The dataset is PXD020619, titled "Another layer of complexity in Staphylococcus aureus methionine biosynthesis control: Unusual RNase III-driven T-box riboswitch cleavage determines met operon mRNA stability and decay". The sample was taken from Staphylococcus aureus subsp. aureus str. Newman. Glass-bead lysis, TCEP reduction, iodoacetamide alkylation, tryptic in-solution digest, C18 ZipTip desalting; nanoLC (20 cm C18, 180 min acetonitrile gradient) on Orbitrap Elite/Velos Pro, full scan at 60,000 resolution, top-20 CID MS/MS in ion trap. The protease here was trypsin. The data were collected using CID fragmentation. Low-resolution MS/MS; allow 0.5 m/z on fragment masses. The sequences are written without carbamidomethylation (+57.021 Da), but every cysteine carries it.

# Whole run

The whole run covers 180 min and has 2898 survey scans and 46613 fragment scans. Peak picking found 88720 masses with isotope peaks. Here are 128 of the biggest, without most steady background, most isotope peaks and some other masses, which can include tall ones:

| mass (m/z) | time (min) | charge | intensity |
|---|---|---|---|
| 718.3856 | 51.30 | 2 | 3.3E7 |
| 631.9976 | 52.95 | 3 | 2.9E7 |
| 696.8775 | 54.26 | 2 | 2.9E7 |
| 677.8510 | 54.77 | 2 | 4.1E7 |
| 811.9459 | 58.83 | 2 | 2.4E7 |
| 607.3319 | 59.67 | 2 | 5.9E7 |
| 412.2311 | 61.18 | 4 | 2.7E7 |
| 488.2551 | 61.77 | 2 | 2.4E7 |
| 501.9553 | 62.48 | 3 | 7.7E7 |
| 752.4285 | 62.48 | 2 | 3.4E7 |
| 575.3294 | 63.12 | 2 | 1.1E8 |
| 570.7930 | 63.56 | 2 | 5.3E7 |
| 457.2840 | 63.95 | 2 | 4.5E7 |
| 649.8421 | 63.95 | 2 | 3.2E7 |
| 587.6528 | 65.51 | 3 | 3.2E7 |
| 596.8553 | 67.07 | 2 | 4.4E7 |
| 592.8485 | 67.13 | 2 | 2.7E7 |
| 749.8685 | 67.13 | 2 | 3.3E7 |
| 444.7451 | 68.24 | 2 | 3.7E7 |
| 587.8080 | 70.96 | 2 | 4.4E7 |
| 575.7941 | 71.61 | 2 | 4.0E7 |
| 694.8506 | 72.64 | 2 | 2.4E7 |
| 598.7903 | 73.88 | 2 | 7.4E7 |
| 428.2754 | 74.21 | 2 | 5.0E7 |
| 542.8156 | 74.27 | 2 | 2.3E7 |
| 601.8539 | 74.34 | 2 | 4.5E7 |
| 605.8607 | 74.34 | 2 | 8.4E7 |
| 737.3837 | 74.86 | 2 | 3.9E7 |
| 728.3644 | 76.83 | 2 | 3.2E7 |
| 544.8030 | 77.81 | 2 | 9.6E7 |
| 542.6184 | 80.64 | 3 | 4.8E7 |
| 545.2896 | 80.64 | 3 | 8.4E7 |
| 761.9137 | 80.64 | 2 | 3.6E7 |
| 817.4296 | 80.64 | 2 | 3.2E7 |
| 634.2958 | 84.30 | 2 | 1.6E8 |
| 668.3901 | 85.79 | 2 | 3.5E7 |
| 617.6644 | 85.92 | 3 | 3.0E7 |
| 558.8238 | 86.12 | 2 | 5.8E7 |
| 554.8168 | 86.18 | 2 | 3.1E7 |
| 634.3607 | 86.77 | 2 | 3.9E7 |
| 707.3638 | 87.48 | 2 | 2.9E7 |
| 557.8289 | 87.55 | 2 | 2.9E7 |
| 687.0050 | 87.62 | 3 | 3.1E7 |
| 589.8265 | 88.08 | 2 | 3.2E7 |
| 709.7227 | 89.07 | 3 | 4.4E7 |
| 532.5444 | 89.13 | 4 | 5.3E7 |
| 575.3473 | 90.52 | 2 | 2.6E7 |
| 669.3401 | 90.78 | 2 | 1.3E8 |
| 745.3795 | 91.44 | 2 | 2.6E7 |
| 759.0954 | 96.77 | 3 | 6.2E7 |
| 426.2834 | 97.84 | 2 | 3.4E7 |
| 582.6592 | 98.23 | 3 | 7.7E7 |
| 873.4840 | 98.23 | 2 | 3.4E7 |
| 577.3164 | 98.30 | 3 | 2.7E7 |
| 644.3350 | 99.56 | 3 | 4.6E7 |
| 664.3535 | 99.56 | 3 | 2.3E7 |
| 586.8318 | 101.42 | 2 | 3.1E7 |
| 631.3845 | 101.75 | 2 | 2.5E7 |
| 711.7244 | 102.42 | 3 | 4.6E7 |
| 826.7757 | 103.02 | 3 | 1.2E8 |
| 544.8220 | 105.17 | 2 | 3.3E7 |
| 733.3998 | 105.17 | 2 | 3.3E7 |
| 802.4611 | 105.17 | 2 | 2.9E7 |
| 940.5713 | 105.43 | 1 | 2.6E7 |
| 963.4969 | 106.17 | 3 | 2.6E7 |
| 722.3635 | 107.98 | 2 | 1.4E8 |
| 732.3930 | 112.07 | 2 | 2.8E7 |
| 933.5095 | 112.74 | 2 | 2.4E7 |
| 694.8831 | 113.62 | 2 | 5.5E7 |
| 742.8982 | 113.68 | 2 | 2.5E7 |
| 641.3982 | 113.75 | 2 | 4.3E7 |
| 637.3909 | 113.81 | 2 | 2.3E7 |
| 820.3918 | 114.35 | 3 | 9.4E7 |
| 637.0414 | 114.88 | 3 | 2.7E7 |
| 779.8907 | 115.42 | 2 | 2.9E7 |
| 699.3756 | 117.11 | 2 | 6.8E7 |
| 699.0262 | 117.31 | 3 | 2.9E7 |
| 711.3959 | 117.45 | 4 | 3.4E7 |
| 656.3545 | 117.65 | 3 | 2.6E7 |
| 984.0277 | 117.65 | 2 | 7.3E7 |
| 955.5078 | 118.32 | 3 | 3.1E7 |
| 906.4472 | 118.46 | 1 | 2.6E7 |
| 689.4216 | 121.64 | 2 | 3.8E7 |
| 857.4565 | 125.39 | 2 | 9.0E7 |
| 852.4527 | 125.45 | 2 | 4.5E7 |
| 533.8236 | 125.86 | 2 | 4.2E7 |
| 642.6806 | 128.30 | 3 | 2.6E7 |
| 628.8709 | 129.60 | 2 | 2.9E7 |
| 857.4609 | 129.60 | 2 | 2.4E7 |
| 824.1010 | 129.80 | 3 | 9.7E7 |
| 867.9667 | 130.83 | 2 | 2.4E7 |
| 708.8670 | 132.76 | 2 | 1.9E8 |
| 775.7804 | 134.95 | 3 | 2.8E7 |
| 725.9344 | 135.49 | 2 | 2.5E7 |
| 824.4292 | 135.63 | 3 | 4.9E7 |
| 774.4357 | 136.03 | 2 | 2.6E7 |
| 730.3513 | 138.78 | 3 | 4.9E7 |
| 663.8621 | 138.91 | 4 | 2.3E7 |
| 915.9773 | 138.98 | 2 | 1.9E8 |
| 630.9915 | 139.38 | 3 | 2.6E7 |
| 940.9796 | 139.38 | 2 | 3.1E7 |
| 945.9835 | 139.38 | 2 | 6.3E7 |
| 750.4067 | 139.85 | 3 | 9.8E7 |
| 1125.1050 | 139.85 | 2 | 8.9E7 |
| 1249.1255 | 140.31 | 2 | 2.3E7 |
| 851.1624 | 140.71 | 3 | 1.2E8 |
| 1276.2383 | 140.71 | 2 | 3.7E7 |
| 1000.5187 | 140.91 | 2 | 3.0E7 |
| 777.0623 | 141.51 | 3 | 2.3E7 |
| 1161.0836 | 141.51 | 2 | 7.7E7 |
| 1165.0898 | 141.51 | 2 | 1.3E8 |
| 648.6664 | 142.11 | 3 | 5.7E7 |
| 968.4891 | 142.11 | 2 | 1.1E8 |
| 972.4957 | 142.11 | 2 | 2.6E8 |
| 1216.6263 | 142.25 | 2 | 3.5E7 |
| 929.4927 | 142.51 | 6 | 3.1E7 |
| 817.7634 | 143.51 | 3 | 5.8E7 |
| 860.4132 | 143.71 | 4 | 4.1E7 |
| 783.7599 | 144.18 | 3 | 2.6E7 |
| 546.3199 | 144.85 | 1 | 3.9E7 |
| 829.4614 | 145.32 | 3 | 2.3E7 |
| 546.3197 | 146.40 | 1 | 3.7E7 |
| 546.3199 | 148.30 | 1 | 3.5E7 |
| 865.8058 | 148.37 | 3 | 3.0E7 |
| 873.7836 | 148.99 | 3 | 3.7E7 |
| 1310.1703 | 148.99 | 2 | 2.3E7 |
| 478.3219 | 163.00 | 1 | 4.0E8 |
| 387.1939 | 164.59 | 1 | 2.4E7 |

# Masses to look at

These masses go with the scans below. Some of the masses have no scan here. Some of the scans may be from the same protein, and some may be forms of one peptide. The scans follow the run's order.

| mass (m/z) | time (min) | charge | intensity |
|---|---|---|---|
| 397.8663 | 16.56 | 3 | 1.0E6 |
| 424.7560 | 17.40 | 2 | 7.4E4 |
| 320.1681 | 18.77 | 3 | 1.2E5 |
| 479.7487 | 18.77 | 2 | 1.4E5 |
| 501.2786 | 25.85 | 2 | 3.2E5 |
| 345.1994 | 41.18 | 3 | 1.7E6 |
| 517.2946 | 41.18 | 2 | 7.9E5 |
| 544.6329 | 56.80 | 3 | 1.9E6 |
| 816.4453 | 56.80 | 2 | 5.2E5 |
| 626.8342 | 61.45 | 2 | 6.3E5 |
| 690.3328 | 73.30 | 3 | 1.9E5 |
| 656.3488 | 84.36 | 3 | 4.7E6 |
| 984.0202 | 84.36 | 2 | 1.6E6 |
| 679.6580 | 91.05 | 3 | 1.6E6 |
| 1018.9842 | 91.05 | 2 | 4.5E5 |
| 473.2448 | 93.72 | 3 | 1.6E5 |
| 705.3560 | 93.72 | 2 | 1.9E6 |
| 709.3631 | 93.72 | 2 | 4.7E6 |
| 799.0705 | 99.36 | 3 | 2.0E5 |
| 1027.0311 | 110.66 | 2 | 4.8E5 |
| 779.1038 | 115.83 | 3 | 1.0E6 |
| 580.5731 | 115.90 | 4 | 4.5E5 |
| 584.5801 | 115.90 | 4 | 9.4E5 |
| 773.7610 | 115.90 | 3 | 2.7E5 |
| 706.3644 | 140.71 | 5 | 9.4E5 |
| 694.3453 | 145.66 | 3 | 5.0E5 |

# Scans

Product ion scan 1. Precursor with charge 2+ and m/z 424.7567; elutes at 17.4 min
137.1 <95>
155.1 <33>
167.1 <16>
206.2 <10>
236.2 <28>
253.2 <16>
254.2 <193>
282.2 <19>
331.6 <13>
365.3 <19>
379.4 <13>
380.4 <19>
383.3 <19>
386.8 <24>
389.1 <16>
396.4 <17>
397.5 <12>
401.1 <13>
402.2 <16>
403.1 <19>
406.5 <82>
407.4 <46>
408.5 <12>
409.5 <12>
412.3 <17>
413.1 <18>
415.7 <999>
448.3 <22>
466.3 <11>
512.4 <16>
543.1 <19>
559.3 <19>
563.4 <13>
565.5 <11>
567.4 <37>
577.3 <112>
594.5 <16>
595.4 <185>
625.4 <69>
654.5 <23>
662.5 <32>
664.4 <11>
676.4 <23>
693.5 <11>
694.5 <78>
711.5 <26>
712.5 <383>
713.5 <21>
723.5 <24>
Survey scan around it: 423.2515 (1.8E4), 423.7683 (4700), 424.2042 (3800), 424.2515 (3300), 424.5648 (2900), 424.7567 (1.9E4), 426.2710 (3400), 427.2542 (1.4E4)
Suggested sequence: K(+8)SLEEVK(+8) (almost certain, 99%)
From: DNA-directed RNA polymerase subunit alpha (rpoA, A6QJ66)
Interpreted peaks: 155.1 y(1) +K(+8) | 254.2 y(2) +V | 625.4 y(5) +LEE | 712.5 y(6) +S | 595.4 b(5) | 137.1 y(1)-H2O | 236.2 y(2)-H2O | 448.3 b(4)-H2O | 577.3 b(5)-H2O | 676.4 b(6)-H2O | 567.4 a(5) | 415.7 p-H2O(2+) | 713.5 y(6) iso1

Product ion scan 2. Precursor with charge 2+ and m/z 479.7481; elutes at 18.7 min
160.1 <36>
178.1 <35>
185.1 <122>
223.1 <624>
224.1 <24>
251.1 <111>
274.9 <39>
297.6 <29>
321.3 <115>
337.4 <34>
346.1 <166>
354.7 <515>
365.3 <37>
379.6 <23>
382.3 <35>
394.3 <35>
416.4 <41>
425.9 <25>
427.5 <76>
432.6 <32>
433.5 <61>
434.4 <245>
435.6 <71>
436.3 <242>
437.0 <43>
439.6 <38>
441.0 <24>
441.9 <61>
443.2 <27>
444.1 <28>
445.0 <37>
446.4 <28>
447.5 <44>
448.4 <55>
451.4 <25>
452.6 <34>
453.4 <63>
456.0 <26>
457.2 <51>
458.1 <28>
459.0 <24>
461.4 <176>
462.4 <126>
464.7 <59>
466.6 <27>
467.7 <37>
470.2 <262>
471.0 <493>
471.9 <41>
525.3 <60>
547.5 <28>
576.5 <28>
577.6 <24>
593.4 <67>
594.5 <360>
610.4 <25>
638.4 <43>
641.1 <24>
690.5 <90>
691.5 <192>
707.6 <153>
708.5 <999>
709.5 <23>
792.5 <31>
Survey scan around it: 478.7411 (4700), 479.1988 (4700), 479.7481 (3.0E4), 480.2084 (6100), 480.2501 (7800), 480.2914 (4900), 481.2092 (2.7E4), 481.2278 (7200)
Suggested sequence: SYNCLK(+8)R(+10) (almost certain, 99%)
From: DNA-directed RNA polymerase subunit alpha (rpoA, A6QJ66)
Interpreted peaks: 185.1 y(1) +R(+10) | 321.3 y(2) +K(+8) | 434.4 y(3) +L | 594.5 y(4) +C | 708.5 y(5) +N | 354.7 y(5)(2+) | 436.3 y(6)(2+) +Y | 251.1 b(2) +SY | 365.3 b(3) +N | 525.3 b(4) +C | 638.4 b(5) +L | 691.5 y(5)-NH3 | 223.1 a(2) | 471.0 p-H2O(2+) | 709.5 y(5) iso1

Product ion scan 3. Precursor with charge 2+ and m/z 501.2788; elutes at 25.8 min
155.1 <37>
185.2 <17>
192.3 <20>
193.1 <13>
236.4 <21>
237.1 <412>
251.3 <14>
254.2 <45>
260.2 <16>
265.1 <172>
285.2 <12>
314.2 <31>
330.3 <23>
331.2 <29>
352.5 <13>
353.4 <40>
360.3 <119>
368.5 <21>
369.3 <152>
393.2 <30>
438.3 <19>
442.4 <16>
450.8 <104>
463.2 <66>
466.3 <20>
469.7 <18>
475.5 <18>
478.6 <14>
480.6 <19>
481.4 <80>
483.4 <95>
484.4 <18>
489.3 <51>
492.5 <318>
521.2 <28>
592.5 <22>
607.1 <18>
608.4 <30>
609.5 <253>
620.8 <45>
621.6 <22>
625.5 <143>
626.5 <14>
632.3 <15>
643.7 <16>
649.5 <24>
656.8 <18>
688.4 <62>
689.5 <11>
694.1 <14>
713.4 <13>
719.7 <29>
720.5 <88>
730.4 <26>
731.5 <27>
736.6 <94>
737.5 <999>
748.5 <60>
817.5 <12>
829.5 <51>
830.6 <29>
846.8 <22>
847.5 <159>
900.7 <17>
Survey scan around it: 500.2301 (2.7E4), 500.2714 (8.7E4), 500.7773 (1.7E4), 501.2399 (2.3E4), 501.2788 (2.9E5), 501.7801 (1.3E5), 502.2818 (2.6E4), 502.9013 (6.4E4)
Suggested sequence: TYQQQVVK(+8) (almost certain, 99%)
From: Serine hydroxymethyltransferase (glyA, A6QIV7)
Interpreted peaks: 155.1 y(1) +K(+8) | 254.2 y(2) +V | 353.4 y(3) +V | 481.4 y(4) +Q | 609.5 y(5) +Q | 737.5 y(6) +Q | 369.3 y(6)(2+) | 450.8 y(7)(2+) +Y | 265.1 b(2) +TY | 393.2 b(3) +Q | 521.2 b(4) +Q | 649.5 b(5) +Q | 748.5 b(6) +V | 847.5 b(7) +V | 236.4 y(2)-H2O | 592.5 y(5)-NH3 | 720.5 y(6)-NH3 | 730.4 b(6)-H2O | 731.5 b(6)-NH3 | 829.5 b(7)-H2O | 237.1 a(2) | 492.5 p-H2O(2+)

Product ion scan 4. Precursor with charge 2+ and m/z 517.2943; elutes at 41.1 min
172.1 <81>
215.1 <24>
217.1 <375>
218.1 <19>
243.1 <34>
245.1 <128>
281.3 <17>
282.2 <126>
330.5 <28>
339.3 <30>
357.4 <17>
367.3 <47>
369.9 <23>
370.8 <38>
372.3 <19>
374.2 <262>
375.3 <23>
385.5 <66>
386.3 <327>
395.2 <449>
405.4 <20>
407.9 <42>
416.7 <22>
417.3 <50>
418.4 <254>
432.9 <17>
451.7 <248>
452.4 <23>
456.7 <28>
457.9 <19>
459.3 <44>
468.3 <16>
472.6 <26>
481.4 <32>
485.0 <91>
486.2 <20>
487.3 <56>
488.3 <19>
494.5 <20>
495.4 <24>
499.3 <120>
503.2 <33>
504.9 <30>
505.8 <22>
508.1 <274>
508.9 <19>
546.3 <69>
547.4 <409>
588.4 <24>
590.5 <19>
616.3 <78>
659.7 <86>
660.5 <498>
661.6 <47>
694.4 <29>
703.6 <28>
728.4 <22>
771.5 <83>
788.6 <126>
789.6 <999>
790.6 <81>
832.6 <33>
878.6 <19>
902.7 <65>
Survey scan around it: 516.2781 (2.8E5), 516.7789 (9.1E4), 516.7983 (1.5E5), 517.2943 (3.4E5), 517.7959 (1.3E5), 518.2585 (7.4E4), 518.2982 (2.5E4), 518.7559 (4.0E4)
Suggested sequence: MIEIEK(+8)PR(+10) (almost certain, 99%)
From: DNA-directed RNA polymerase subunit alpha (rpoA, A6QJ66)
Interpreted peaks: 282.2 y(2) +PR(+10) | 418.4 y(3) +K(+8) | 547.4 y(4) +E | 660.5 y(5) +I | 789.6 y(6) +E | 395.2 y(6)(2+) | 902.7 y(7) +I | 451.7 y(7)(2+) | 245.1 b(2) +MI | 374.2 b(3) +E | 487.3 b(4) +I | 616.3 b(5) +E | 771.5 y(6)-H2O | 386.3 y(6)-H2O(2+) | 217.1 a(2) | 459.3 a(4) | 588.4 a(5) | 375.3 b(3) iso1 | 488.3 b(4) iso1 | 661.6 y(5) iso1 | 790.6 y(6) iso1

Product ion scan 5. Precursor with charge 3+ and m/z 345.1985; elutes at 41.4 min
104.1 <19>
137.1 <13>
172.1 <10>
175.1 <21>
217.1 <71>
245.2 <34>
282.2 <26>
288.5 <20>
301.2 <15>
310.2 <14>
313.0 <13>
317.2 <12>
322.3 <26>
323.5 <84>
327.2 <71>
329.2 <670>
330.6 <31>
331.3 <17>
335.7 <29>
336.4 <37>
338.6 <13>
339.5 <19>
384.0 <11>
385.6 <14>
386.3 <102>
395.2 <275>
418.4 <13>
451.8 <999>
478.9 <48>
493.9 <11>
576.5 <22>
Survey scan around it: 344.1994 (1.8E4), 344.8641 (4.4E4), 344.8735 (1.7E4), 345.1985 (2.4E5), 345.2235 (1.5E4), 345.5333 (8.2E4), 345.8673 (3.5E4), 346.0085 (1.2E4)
The same neutral mass as scan 4, in a different charge state and at about the same time. Shared peaks include that scan's b(2), y(2), y(6)(2+) and y(7)(2+).
Suggested sequence: MIEIEK(+8)PR(+10) (almost certain, 98%)
From: DNA-directed RNA polymerase subunit alpha (rpoA, A6QJ66)
Interpreted peaks: 282.2 y(2) +PR(+10) | 395.2 y(6)(2+) | 451.8 y(7)(2+) +I | 245.2 b(2) +MI | 386.3 y(6)-H2O(2+) | 217.1 a(2)

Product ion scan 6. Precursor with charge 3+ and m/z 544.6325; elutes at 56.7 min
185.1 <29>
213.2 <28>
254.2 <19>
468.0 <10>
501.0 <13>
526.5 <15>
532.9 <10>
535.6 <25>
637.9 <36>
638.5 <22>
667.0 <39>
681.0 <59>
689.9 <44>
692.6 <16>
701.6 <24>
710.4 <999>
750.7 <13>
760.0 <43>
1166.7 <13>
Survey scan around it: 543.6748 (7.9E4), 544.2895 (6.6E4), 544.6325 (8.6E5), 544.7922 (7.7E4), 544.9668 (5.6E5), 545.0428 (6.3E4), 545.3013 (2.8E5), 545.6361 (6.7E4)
Suggested sequence: IVSGGTDNHLVAVDVK(+8) (highly likely, 90%)
From: Serine hydroxymethyltransferase (glyA, A6QIV7)
Interpreted peaks: 254.2 y(2) +VK(+8) | 667.0 y(13)(2+) | 710.4 y(14)(2+) +S | 760.0 y(15)(2+) +V | 213.2 b(2) +IV | 689.9 b(14)(2+) | 701.6 y(14)-H2O(2+) | 681.0 b(14)-H2O(2+)

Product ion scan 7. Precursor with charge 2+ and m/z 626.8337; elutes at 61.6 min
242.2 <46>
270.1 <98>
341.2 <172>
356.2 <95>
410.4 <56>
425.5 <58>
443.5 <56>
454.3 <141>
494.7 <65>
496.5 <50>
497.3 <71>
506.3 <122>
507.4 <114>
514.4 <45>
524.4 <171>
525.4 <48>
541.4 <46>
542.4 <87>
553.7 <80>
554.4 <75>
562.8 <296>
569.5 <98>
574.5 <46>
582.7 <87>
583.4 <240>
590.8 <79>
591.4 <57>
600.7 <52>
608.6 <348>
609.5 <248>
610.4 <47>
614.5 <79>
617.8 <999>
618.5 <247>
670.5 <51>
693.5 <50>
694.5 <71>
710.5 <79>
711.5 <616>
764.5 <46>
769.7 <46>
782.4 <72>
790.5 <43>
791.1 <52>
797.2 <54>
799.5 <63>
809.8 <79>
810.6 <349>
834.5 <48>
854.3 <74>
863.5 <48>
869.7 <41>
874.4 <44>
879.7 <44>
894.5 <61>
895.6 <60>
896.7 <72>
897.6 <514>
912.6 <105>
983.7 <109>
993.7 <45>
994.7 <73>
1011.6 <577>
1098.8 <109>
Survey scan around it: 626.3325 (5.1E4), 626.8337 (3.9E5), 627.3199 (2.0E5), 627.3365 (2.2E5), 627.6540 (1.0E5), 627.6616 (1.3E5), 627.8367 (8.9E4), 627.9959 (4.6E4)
Suggested sequence: AGINSVQELADK(+8) (almost certain, 99%)
From: DNA-directed RNA polymerase subunit alpha (rpoA, A6QJ66)
Interpreted peaks: 270.1 y(2) +DK(+8) | 341.2 y(3) +A | 454.3 y(4) +L | 583.4 y(5) +E | 711.5 y(6) +Q | 810.6 y(7) +V | 897.6 y(8) +S | 1011.6 y(9) +N | 506.3 y(9)(2+) | 562.8 y(10)(2+) +I | 591.4 y(11)(2+) +G | 242.2 b(3) +AGI | 356.2 b(4) +N | 542.4 b(6) +SV | 670.5 b(7) +Q | 799.5 b(8) +E | 912.6 b(9) +L | 983.7 b(10) +A | 1098.8 b(11) +D | 693.5 y(6)-H2O | 694.5 y(6)-NH3 | 879.7 y(8)-H2O | 993.7 y(9)-H2O | 425.5 b(5)-H2O | 524.4 b(6)-H2O | 782.4 b(8)-NH3 | 894.5 b(9)-H2O | 514.4 a(6) | 617.8 p-H2O(2+)

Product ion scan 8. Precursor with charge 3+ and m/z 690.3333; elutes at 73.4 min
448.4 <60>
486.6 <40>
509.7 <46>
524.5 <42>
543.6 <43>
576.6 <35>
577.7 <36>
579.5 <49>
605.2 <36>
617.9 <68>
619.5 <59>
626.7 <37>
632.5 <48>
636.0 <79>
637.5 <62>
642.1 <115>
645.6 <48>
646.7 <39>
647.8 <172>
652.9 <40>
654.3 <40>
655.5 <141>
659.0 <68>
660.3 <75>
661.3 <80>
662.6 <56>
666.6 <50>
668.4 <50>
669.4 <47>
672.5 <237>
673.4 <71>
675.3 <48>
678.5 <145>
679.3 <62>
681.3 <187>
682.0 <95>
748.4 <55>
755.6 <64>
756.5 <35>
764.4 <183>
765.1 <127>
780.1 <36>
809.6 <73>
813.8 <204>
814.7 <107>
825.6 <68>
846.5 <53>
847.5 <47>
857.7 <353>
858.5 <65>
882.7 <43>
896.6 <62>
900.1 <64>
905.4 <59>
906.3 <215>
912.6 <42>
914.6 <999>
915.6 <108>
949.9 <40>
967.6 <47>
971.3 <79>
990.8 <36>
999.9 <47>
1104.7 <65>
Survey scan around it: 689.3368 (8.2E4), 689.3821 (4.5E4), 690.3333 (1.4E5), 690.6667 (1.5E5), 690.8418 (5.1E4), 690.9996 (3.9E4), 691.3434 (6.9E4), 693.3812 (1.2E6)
Suggested sequence: AGINSVQELADK(+8)SEADM(ox)MK(+8) (about even, 50%); alternatively AGINSVQELADK(+8)SEADMM(ox)K(+8) (about even, 45%)
These differ only in where the modification sits.
From: DNA-directed RNA polymerase subunit alpha (rpoA, A6QJ66)
Interpreted peaks, assuming the first: 748.4 y(6) | 764.4 y(13)(2+) | 813.8 y(14)(2+) +V | 857.7 y(15)(2+) +S | 914.6 y(16)(2+) +N | 647.8 y(17)(3+) +I | 912.6 b(9)

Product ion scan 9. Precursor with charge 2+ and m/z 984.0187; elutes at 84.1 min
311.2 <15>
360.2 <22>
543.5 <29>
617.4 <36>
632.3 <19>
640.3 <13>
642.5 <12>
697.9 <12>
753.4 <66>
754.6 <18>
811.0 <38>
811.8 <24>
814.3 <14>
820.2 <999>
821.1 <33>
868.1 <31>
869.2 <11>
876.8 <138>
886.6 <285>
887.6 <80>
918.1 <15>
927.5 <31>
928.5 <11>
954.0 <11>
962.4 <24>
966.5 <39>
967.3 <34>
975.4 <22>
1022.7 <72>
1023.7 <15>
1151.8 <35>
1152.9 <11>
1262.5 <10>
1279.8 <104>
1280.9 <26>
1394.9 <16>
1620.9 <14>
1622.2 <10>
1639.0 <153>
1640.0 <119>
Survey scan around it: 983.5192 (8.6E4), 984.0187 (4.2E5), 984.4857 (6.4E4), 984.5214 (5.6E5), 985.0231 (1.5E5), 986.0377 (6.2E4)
Suggested sequence: NTIPFDQEK(+8)PFVTSGIR(+10) (almost certain, 99%)
From: Serine hydroxymethyltransferase (glyA, A6QIV7)
Interpreted peaks: 543.5 y(5) | 642.5 y(6) +V | 886.6 y(8) +PF | 1022.7 y(9) +K(+8) | 1151.8 y(10) +E | 1279.8 y(11) +Q | 1639.0 y(14) +PFD | 820.2 y(14)(2+) | 876.8 y(15)(2+) +I | 811.0 y(14)-H2O(2+) | 311.2 b(3)-H2O | 927.5 b(8)-H2O | 887.6 y(8) iso1 | 1023.7 y(9) iso1 | 1152.9 y(10) iso1 | 1280.9 y(11) iso1 | 1640.0 y(14) iso1

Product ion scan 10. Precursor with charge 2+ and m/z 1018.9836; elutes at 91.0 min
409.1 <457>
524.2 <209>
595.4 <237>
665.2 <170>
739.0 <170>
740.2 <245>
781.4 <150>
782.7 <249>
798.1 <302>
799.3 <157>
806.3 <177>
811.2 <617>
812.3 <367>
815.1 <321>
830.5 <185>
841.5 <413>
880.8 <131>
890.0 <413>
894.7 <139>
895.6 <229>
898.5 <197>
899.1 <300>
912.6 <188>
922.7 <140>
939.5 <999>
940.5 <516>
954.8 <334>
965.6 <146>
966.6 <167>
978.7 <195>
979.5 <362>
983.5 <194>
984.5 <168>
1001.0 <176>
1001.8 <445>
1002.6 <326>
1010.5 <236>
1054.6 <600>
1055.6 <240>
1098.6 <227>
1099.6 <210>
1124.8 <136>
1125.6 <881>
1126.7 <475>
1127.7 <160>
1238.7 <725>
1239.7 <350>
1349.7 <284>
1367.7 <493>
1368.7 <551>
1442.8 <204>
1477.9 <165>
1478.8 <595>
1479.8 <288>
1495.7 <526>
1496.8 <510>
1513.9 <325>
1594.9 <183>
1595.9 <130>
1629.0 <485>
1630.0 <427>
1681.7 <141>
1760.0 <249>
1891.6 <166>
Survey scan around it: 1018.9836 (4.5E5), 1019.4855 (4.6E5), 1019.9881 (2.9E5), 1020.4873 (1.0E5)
Against scan 7, this peptide measures about 784.30 Da heavier. The peaks in common include that scan's b(8), b(9), b(10) and b(11). Moved by the same mass: that scan's y(2) to 1054.6 (y(9) here), y(3) to 1125.6 (y(10) here), y(4) to 1238.7 (y(11) here), y(5) to 1367.7 (y(12) here), y(6) to 1495.7 (y(13) here).
Suggested sequence: AGINSVQELADKSEADMMK (almost certain, 99%)
From: DNA-directed RNA polymerase subunit alpha (rpoA, A6QJ66)
Interpreted peaks: 409.1 y(3) +MMK | 524.2 y(4) +D | 595.4 y(5) +A | 811.2 y(7) +SE | 939.5 y(8) +K | 1054.6 y(9) +D | 1125.6 y(10) +A | 1238.7 y(11) +L | 1367.7 y(12) +E | 1495.7 y(13) +Q | 1594.9 y(14) +V | 798.1 y(14)(2+) | 1681.7 y(15) +S | 841.5 y(15)(2+) | 898.5 y(16)(2+) +N | 954.8 y(17)(2+) +I | 799.3 b(8) | 912.6 b(9) +L | 983.5 b(10) +A | 1098.6 b(11) +D | 1442.8 b(14) +KSE | 1513.9 b(15) +A | 1629.0 b(16) +D | 815.1 b(16)(2+) | 1760.0 b(17) +M | 1349.7 y(12)-H2O | 781.4 b(8)-H2O | 894.7 b(9)-H2O | 895.6 b(9)-NH3 | 965.6 b(10)-H2O | 966.6 b(10)-NH3 | 812.3 y(7) iso1 | 940.5 y(8) iso1 | 1055.6 y(9) iso1 | 1126.7 y(10) iso1 | 1239.7 y(11) iso1 | 1496.8 y(13) iso1 | 1595.9 y(14) iso1 | 1630.0 b(16) iso1

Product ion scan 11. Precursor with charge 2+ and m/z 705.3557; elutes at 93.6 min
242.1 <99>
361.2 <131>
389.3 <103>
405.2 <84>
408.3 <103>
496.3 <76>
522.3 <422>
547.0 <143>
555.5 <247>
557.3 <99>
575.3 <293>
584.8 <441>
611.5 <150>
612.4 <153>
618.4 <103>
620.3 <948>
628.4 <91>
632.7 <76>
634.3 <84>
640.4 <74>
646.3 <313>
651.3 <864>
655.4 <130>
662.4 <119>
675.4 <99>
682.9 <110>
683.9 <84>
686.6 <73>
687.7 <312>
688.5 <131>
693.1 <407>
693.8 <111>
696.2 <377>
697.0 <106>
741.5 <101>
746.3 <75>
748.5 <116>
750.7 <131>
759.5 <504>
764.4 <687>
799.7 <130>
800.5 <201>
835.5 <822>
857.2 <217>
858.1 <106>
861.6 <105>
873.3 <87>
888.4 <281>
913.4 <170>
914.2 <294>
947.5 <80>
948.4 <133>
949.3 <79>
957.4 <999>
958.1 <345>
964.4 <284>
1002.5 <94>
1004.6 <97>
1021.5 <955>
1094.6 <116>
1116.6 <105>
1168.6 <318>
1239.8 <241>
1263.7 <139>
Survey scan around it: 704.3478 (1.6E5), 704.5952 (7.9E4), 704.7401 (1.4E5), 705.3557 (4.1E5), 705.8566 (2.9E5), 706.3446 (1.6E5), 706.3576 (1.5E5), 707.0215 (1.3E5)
Suggested sequence: AVAFGEALENNFK (almost certain, 99%)
From: Serine hydroxymethyltransferase (glyA, A6QIV7)
Interpreted peaks: 408.3 y(3) +NFK | 522.3 y(4) +N | 651.3 y(5) +E | 764.4 y(6) +L | 835.5 y(7) +A | 964.4 y(8) +E | 1021.5 y(9) +G | 1168.6 y(10) +F | 584.8 y(10)(2+) | 1239.8 y(11) +A | 620.3 y(11)(2+) | 242.1 b(3) +AVA | 389.3 b(4) +F | 575.3 b(6) +GE | 646.3 b(7) +A | 759.5 b(8) +L | 888.4 b(9) +E | 1002.5 b(10) +N | 1116.6 b(11) +N | 1263.7 b(12) +F | 634.3 y(5)-NH3 | 746.3 y(6)-H2O | 947.5 y(8)-NH3 | 557.3 b(6)-H2O | 628.4 b(7)-H2O | 741.5 b(8)-H2O | 361.2 a(4) | 696.2 p-H2O(2+)

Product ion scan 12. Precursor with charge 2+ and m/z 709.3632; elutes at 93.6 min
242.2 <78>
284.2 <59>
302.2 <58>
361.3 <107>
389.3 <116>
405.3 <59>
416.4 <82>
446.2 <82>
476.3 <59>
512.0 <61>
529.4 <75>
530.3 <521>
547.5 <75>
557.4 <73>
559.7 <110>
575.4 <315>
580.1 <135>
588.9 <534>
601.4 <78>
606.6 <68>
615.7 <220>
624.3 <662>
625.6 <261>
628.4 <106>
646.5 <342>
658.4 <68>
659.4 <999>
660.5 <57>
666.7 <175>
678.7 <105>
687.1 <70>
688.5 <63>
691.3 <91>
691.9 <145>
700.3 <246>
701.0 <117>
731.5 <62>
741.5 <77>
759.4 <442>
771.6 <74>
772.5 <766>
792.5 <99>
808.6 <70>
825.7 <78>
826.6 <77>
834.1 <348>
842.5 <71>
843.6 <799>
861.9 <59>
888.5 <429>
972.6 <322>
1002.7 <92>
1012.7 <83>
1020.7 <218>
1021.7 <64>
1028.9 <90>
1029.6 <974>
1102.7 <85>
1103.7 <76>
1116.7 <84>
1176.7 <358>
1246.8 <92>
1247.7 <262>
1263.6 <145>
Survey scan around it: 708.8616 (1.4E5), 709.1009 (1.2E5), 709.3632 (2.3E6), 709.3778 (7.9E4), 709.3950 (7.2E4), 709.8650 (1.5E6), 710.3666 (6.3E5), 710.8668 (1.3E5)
Compared with scan 11, this peptide measures about 8.02 Da heavier. The peaks in common include that scan's b(3), b(4), b(6), b(7), b(8), b(9), b(11) and b(12). Moved by the same mass: that scan's y(3) to 416.4, y(4) to 530.3, y(5) to 659.4, y(6) to 772.5, y(7) to 843.6.
Suggested sequence: AVAFGEALENNFK(+8) (almost certain, 99%)
From: Serine hydroxymethyltransferase (glyA, A6QIV7)
Interpreted peaks: 302.2 y(2) +FK(+8) | 416.4 y(3) +N | 530.3 y(4) +N | 659.4 y(5) +E | 772.5 y(6) +L | 843.6 y(7) +A | 972.6 y(8) +E | 1029.6 y(9) +G | 1176.7 y(10) +F | 588.9 y(10)(2+) | 1247.7 y(11) +A | 624.3 y(11)(2+) | 242.2 b(3) +AVA | 389.3 b(4) +F | 446.2 b(5) +G | 575.4 b(6) +E | 646.5 b(7) +A | 759.4 b(8) +L | 888.5 b(9) +E | 1116.7 b(11) +NN | 1263.6 b(12) +F | 284.2 y(2)-H2O | 825.7 y(7)-H2O | 580.1 y(10)-H2O(2+) | 557.4 b(6)-H2O | 628.4 b(7)-H2O | 741.5 b(8)-H2O | 361.3 a(4) | 731.5 a(8) | 700.3 p-H2O(2+) | 660.5 y(5) iso1

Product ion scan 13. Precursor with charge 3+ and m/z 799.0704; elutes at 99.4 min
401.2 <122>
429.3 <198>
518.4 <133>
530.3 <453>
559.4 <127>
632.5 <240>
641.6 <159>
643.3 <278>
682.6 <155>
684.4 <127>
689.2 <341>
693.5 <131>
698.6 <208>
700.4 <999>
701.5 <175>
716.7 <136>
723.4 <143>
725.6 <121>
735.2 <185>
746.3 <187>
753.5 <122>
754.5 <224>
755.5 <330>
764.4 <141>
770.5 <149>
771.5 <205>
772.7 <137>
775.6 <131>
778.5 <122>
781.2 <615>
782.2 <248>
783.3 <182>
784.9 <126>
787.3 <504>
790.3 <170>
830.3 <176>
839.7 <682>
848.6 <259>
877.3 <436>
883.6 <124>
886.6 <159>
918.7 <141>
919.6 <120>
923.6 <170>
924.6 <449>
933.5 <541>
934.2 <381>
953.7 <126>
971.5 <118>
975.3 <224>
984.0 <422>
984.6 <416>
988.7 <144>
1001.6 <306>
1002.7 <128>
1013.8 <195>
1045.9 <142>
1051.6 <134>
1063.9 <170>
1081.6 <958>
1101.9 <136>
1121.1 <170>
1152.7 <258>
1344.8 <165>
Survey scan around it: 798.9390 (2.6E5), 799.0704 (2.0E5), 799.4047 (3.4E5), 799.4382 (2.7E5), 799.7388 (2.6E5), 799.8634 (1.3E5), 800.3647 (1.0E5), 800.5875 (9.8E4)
Suggested sequence: GSIGLTGK(+8)EAEETLDSVGITCNK(+8) (almost certain, 99%)
From: Serine hydroxymethyltransferase (glyA, A6QIV7)
Interpreted peaks: 429.3 y(3) +CNK(+8) | 530.3 y(4) +T | 643.3 y(5) +I | 700.4 y(6) +G | 886.6 y(8) +SV | 1001.6 y(9) +D | 934.2 y(17)(2+) | 984.6 y(18)(2+) +T | 1051.6 b(11) | 641.6 b(13)(2+) +ET | 755.5 b(15)(2+) +LD | 848.6 b(17)(2+) +SV | 877.3 b(18)(2+) +G | 933.5 b(19)(2+) +I | 984.0 b(20)(2+) +T | 1121.1 b(22)(2+) +CN | 632.5 b(13)-H2O(2+) | 839.7 b(17)-H2O(2+) | 924.6 b(19)-H2O(2+) | 701.5 y(6) iso1 | 1002.7 y(9) iso1

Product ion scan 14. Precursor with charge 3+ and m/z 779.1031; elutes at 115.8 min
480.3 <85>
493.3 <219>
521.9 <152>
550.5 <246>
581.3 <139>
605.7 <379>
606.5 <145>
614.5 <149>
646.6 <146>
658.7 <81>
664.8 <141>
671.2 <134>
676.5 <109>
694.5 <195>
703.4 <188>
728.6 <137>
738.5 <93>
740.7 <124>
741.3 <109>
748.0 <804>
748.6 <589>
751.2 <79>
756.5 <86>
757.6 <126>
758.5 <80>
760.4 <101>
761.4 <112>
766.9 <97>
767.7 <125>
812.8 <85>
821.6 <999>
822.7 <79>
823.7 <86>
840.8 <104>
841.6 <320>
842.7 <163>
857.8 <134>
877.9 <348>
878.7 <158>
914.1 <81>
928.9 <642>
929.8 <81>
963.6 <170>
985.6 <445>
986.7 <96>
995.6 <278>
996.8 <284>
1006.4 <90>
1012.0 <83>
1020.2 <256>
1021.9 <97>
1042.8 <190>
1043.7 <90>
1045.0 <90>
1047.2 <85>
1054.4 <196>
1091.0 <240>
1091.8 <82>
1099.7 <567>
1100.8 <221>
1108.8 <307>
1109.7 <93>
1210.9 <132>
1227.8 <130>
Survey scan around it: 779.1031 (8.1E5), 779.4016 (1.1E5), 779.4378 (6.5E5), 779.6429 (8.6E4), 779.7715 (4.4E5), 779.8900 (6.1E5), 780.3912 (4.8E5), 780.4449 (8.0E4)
Suggested sequence: DIDK(+8)TIFPGIQGGPLEHVIAAK(+8) (almost certain, 99%)
From: Serine hydroxymethyltransferase (glyA, A6QIV7)
Interpreted peaks: 646.6 y(6) | 985.6 y(9) +PLE | 1042.8 y(10) +G | 521.9 y(10)(2+) | 1099.7 y(11) +G | 550.5 y(11)(2+) | 1227.8 y(12) +Q | 614.5 y(12)(2+) | 671.2 y(13)(2+) +I | 748.0 y(15)(2+) +PG | 821.6 y(16)(2+) +F | 877.9 y(17)(2+) +I | 928.9 y(18)(2+) +T | 996.8 y(19)(2+) +K(+8) | 1054.4 y(20)(2+) +D | 480.3 b(4) | 581.3 b(5) +T | 694.5 b(6) +I | 841.6 b(7) +F | 995.6 b(9) +PG | 1108.8 b(10) +I | 914.1 b(17)(2+) | 963.6 b(18)(2+) +V | 1020.2 b(19)(2+) +I | 757.6 y(7)-H2O | 842.7 b(7) iso1 | 986.7 y(9) iso1 | 1043.7 y(10) iso1 | 1100.8 y(11) iso1 | 1109.7 b(10) iso1

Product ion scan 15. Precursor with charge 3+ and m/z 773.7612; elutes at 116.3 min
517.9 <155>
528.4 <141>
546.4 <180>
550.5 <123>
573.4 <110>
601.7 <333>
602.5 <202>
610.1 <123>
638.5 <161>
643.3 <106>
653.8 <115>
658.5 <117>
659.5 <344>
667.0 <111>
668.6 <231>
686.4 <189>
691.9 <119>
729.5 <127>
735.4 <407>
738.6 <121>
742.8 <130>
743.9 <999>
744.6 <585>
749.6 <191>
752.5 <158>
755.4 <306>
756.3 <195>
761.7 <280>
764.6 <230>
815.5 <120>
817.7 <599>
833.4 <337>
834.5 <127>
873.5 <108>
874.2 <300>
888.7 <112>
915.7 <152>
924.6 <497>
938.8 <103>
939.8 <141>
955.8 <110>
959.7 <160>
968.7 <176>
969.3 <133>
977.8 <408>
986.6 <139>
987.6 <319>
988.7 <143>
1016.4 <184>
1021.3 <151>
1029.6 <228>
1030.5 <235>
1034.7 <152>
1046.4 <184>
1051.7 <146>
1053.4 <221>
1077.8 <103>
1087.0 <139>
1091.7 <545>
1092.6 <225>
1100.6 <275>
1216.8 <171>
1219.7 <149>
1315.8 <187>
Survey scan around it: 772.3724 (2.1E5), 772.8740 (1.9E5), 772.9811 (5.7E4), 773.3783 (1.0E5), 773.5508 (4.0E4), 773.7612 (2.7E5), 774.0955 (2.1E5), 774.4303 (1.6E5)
Suggested sequence: DIDKTIFPGIQGGPLEHVIAAK (almost certain, 99%)
From: Serine hydroxymethyltransferase (glyA, A6QIV7)
Interpreted peaks: 638.5 y(6) | 977.8 y(9) +PLE | 1034.7 y(10) +G | 517.9 y(10)(2+) | 1091.7 y(11) +G | 546.4 y(11)(2+) | 1219.7 y(12) +Q | 667.0 y(13)(2+) +I | 743.9 y(15)(2+) +PG | 817.7 y(16)(2+) +F | 874.2 y(17)(2+) +I | 924.6 y(18)(2+) +T | 659.5 y(19)(3+) +K | 1046.4 y(20)(2+) +D | 573.4 b(5) | 686.4 b(6) +I | 833.4 b(7) +F | 987.6 b(9) +PG | 1100.6 b(10) +I | 643.3 b(12)(2+) +QG | 959.7 b(18)(2+) | 1051.7 b(20)(2+) +IA | 834.5 b(7) iso1 | 1092.6 y(11) iso1

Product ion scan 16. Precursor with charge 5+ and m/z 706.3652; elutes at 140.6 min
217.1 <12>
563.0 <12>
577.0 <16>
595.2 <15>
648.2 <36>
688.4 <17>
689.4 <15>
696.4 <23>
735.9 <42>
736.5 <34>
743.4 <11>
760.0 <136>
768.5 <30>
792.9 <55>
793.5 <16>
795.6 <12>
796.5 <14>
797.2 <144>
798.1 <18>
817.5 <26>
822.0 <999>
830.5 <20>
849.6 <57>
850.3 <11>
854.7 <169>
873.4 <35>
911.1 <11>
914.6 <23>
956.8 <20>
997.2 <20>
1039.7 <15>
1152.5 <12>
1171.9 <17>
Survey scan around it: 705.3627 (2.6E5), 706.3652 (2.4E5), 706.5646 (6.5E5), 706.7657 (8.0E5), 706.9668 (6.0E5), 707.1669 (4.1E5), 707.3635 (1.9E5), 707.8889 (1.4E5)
Suggested sequence: LMVDMAHIAGLVAAGLHPNPVEYADFVTTTTHK(+8) (highly likely, 90%)
From: Serine hydroxymethyltransferase (glyA, A6QIV7)
Interpreted peaks: 696.4 y(6) | 914.6 y(16)(2+) | 760.0 y(21)(3+) | 792.9 y(22)(3+) +V | 830.5 y(23)(3+) +L | 849.6 y(24)(3+) +G | 873.4 y(25)(3+) +A

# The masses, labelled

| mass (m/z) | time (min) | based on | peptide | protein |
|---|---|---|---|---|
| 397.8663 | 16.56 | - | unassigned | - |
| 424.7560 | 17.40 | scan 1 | K(+8)SLEEVK(+8) | rpoA |
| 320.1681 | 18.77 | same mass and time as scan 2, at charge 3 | SYNCLK(+8)R(+10) | rpoA |
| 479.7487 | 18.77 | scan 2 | SYNCLK(+8)R(+10) | rpoA |
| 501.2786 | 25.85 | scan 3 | TYQQQVVK(+8) | glyA |
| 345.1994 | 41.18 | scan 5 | MIEIEK(+8)PR(+10) | rpoA |
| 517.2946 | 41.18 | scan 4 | MIEIEK(+8)PR(+10) | rpoA |
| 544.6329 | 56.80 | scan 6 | IVSGGTDNHLVAVDVK(+8) | glyA |
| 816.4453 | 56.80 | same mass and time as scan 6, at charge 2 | IVSGGTDNHLVAVDVK(+8) | glyA |
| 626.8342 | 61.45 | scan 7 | AGINSVQELADK(+8) | rpoA |
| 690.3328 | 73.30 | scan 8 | AGINSVQELADK(+8)SEADM(ox)MK(+8) (site uncertain) | rpoA |
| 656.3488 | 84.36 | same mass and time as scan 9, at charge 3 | NTIPFDQEK(+8)PFVTSGIR(+10) | glyA |
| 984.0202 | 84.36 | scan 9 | NTIPFDQEK(+8)PFVTSGIR(+10) | glyA |
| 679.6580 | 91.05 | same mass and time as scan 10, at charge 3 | AGINSVQELADKSEADMMK | rpoA |
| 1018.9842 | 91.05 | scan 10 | AGINSVQELADKSEADMMK | rpoA |
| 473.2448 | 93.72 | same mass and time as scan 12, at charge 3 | AVAFGEALENNFK(+8) | glyA |
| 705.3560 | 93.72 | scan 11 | AVAFGEALENNFK | glyA |
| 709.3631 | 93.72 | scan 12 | AVAFGEALENNFK(+8) | glyA |
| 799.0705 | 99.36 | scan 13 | GSIGLTGK(+8)EAEETLDSVGITCNK(+8) | glyA |
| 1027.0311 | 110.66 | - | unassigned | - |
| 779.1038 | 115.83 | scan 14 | DIDK(+8)TIFPGIQGGPLEHVIAAK(+8) | glyA |
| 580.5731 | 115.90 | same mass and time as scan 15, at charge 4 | DIDKTIFPGIQGGPLEHVIAAK | glyA |
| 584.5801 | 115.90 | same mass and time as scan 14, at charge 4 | DIDK(+8)TIFPGIQGGPLEHVIAAK(+8) | glyA |
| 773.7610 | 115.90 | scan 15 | DIDKTIFPGIQGGPLEHVIAAK | glyA |
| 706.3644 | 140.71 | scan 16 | LMVDMAHIAGLVAAGLHPNPVEYADFVTTTTHK(+8) | glyA |
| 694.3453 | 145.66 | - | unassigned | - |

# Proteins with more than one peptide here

- Scans 1, 2, 4, 5, 7, 8 and 10: 5 peptides of DNA-directed RNA polymerase subunit alpha (rpoA, A6QJ66). These scans cover residues 1-8, 262-287 and 294-300 of its 314 residues.
- Scans 3, 6, 9, 11, 12, 13, 14, 15 and 16: 7 peptides of Serine hydroxymethyltransferase (glyA, A6QIV7). These scans cover residues 194-226, 245-287 and 303-358 of its 412 residues.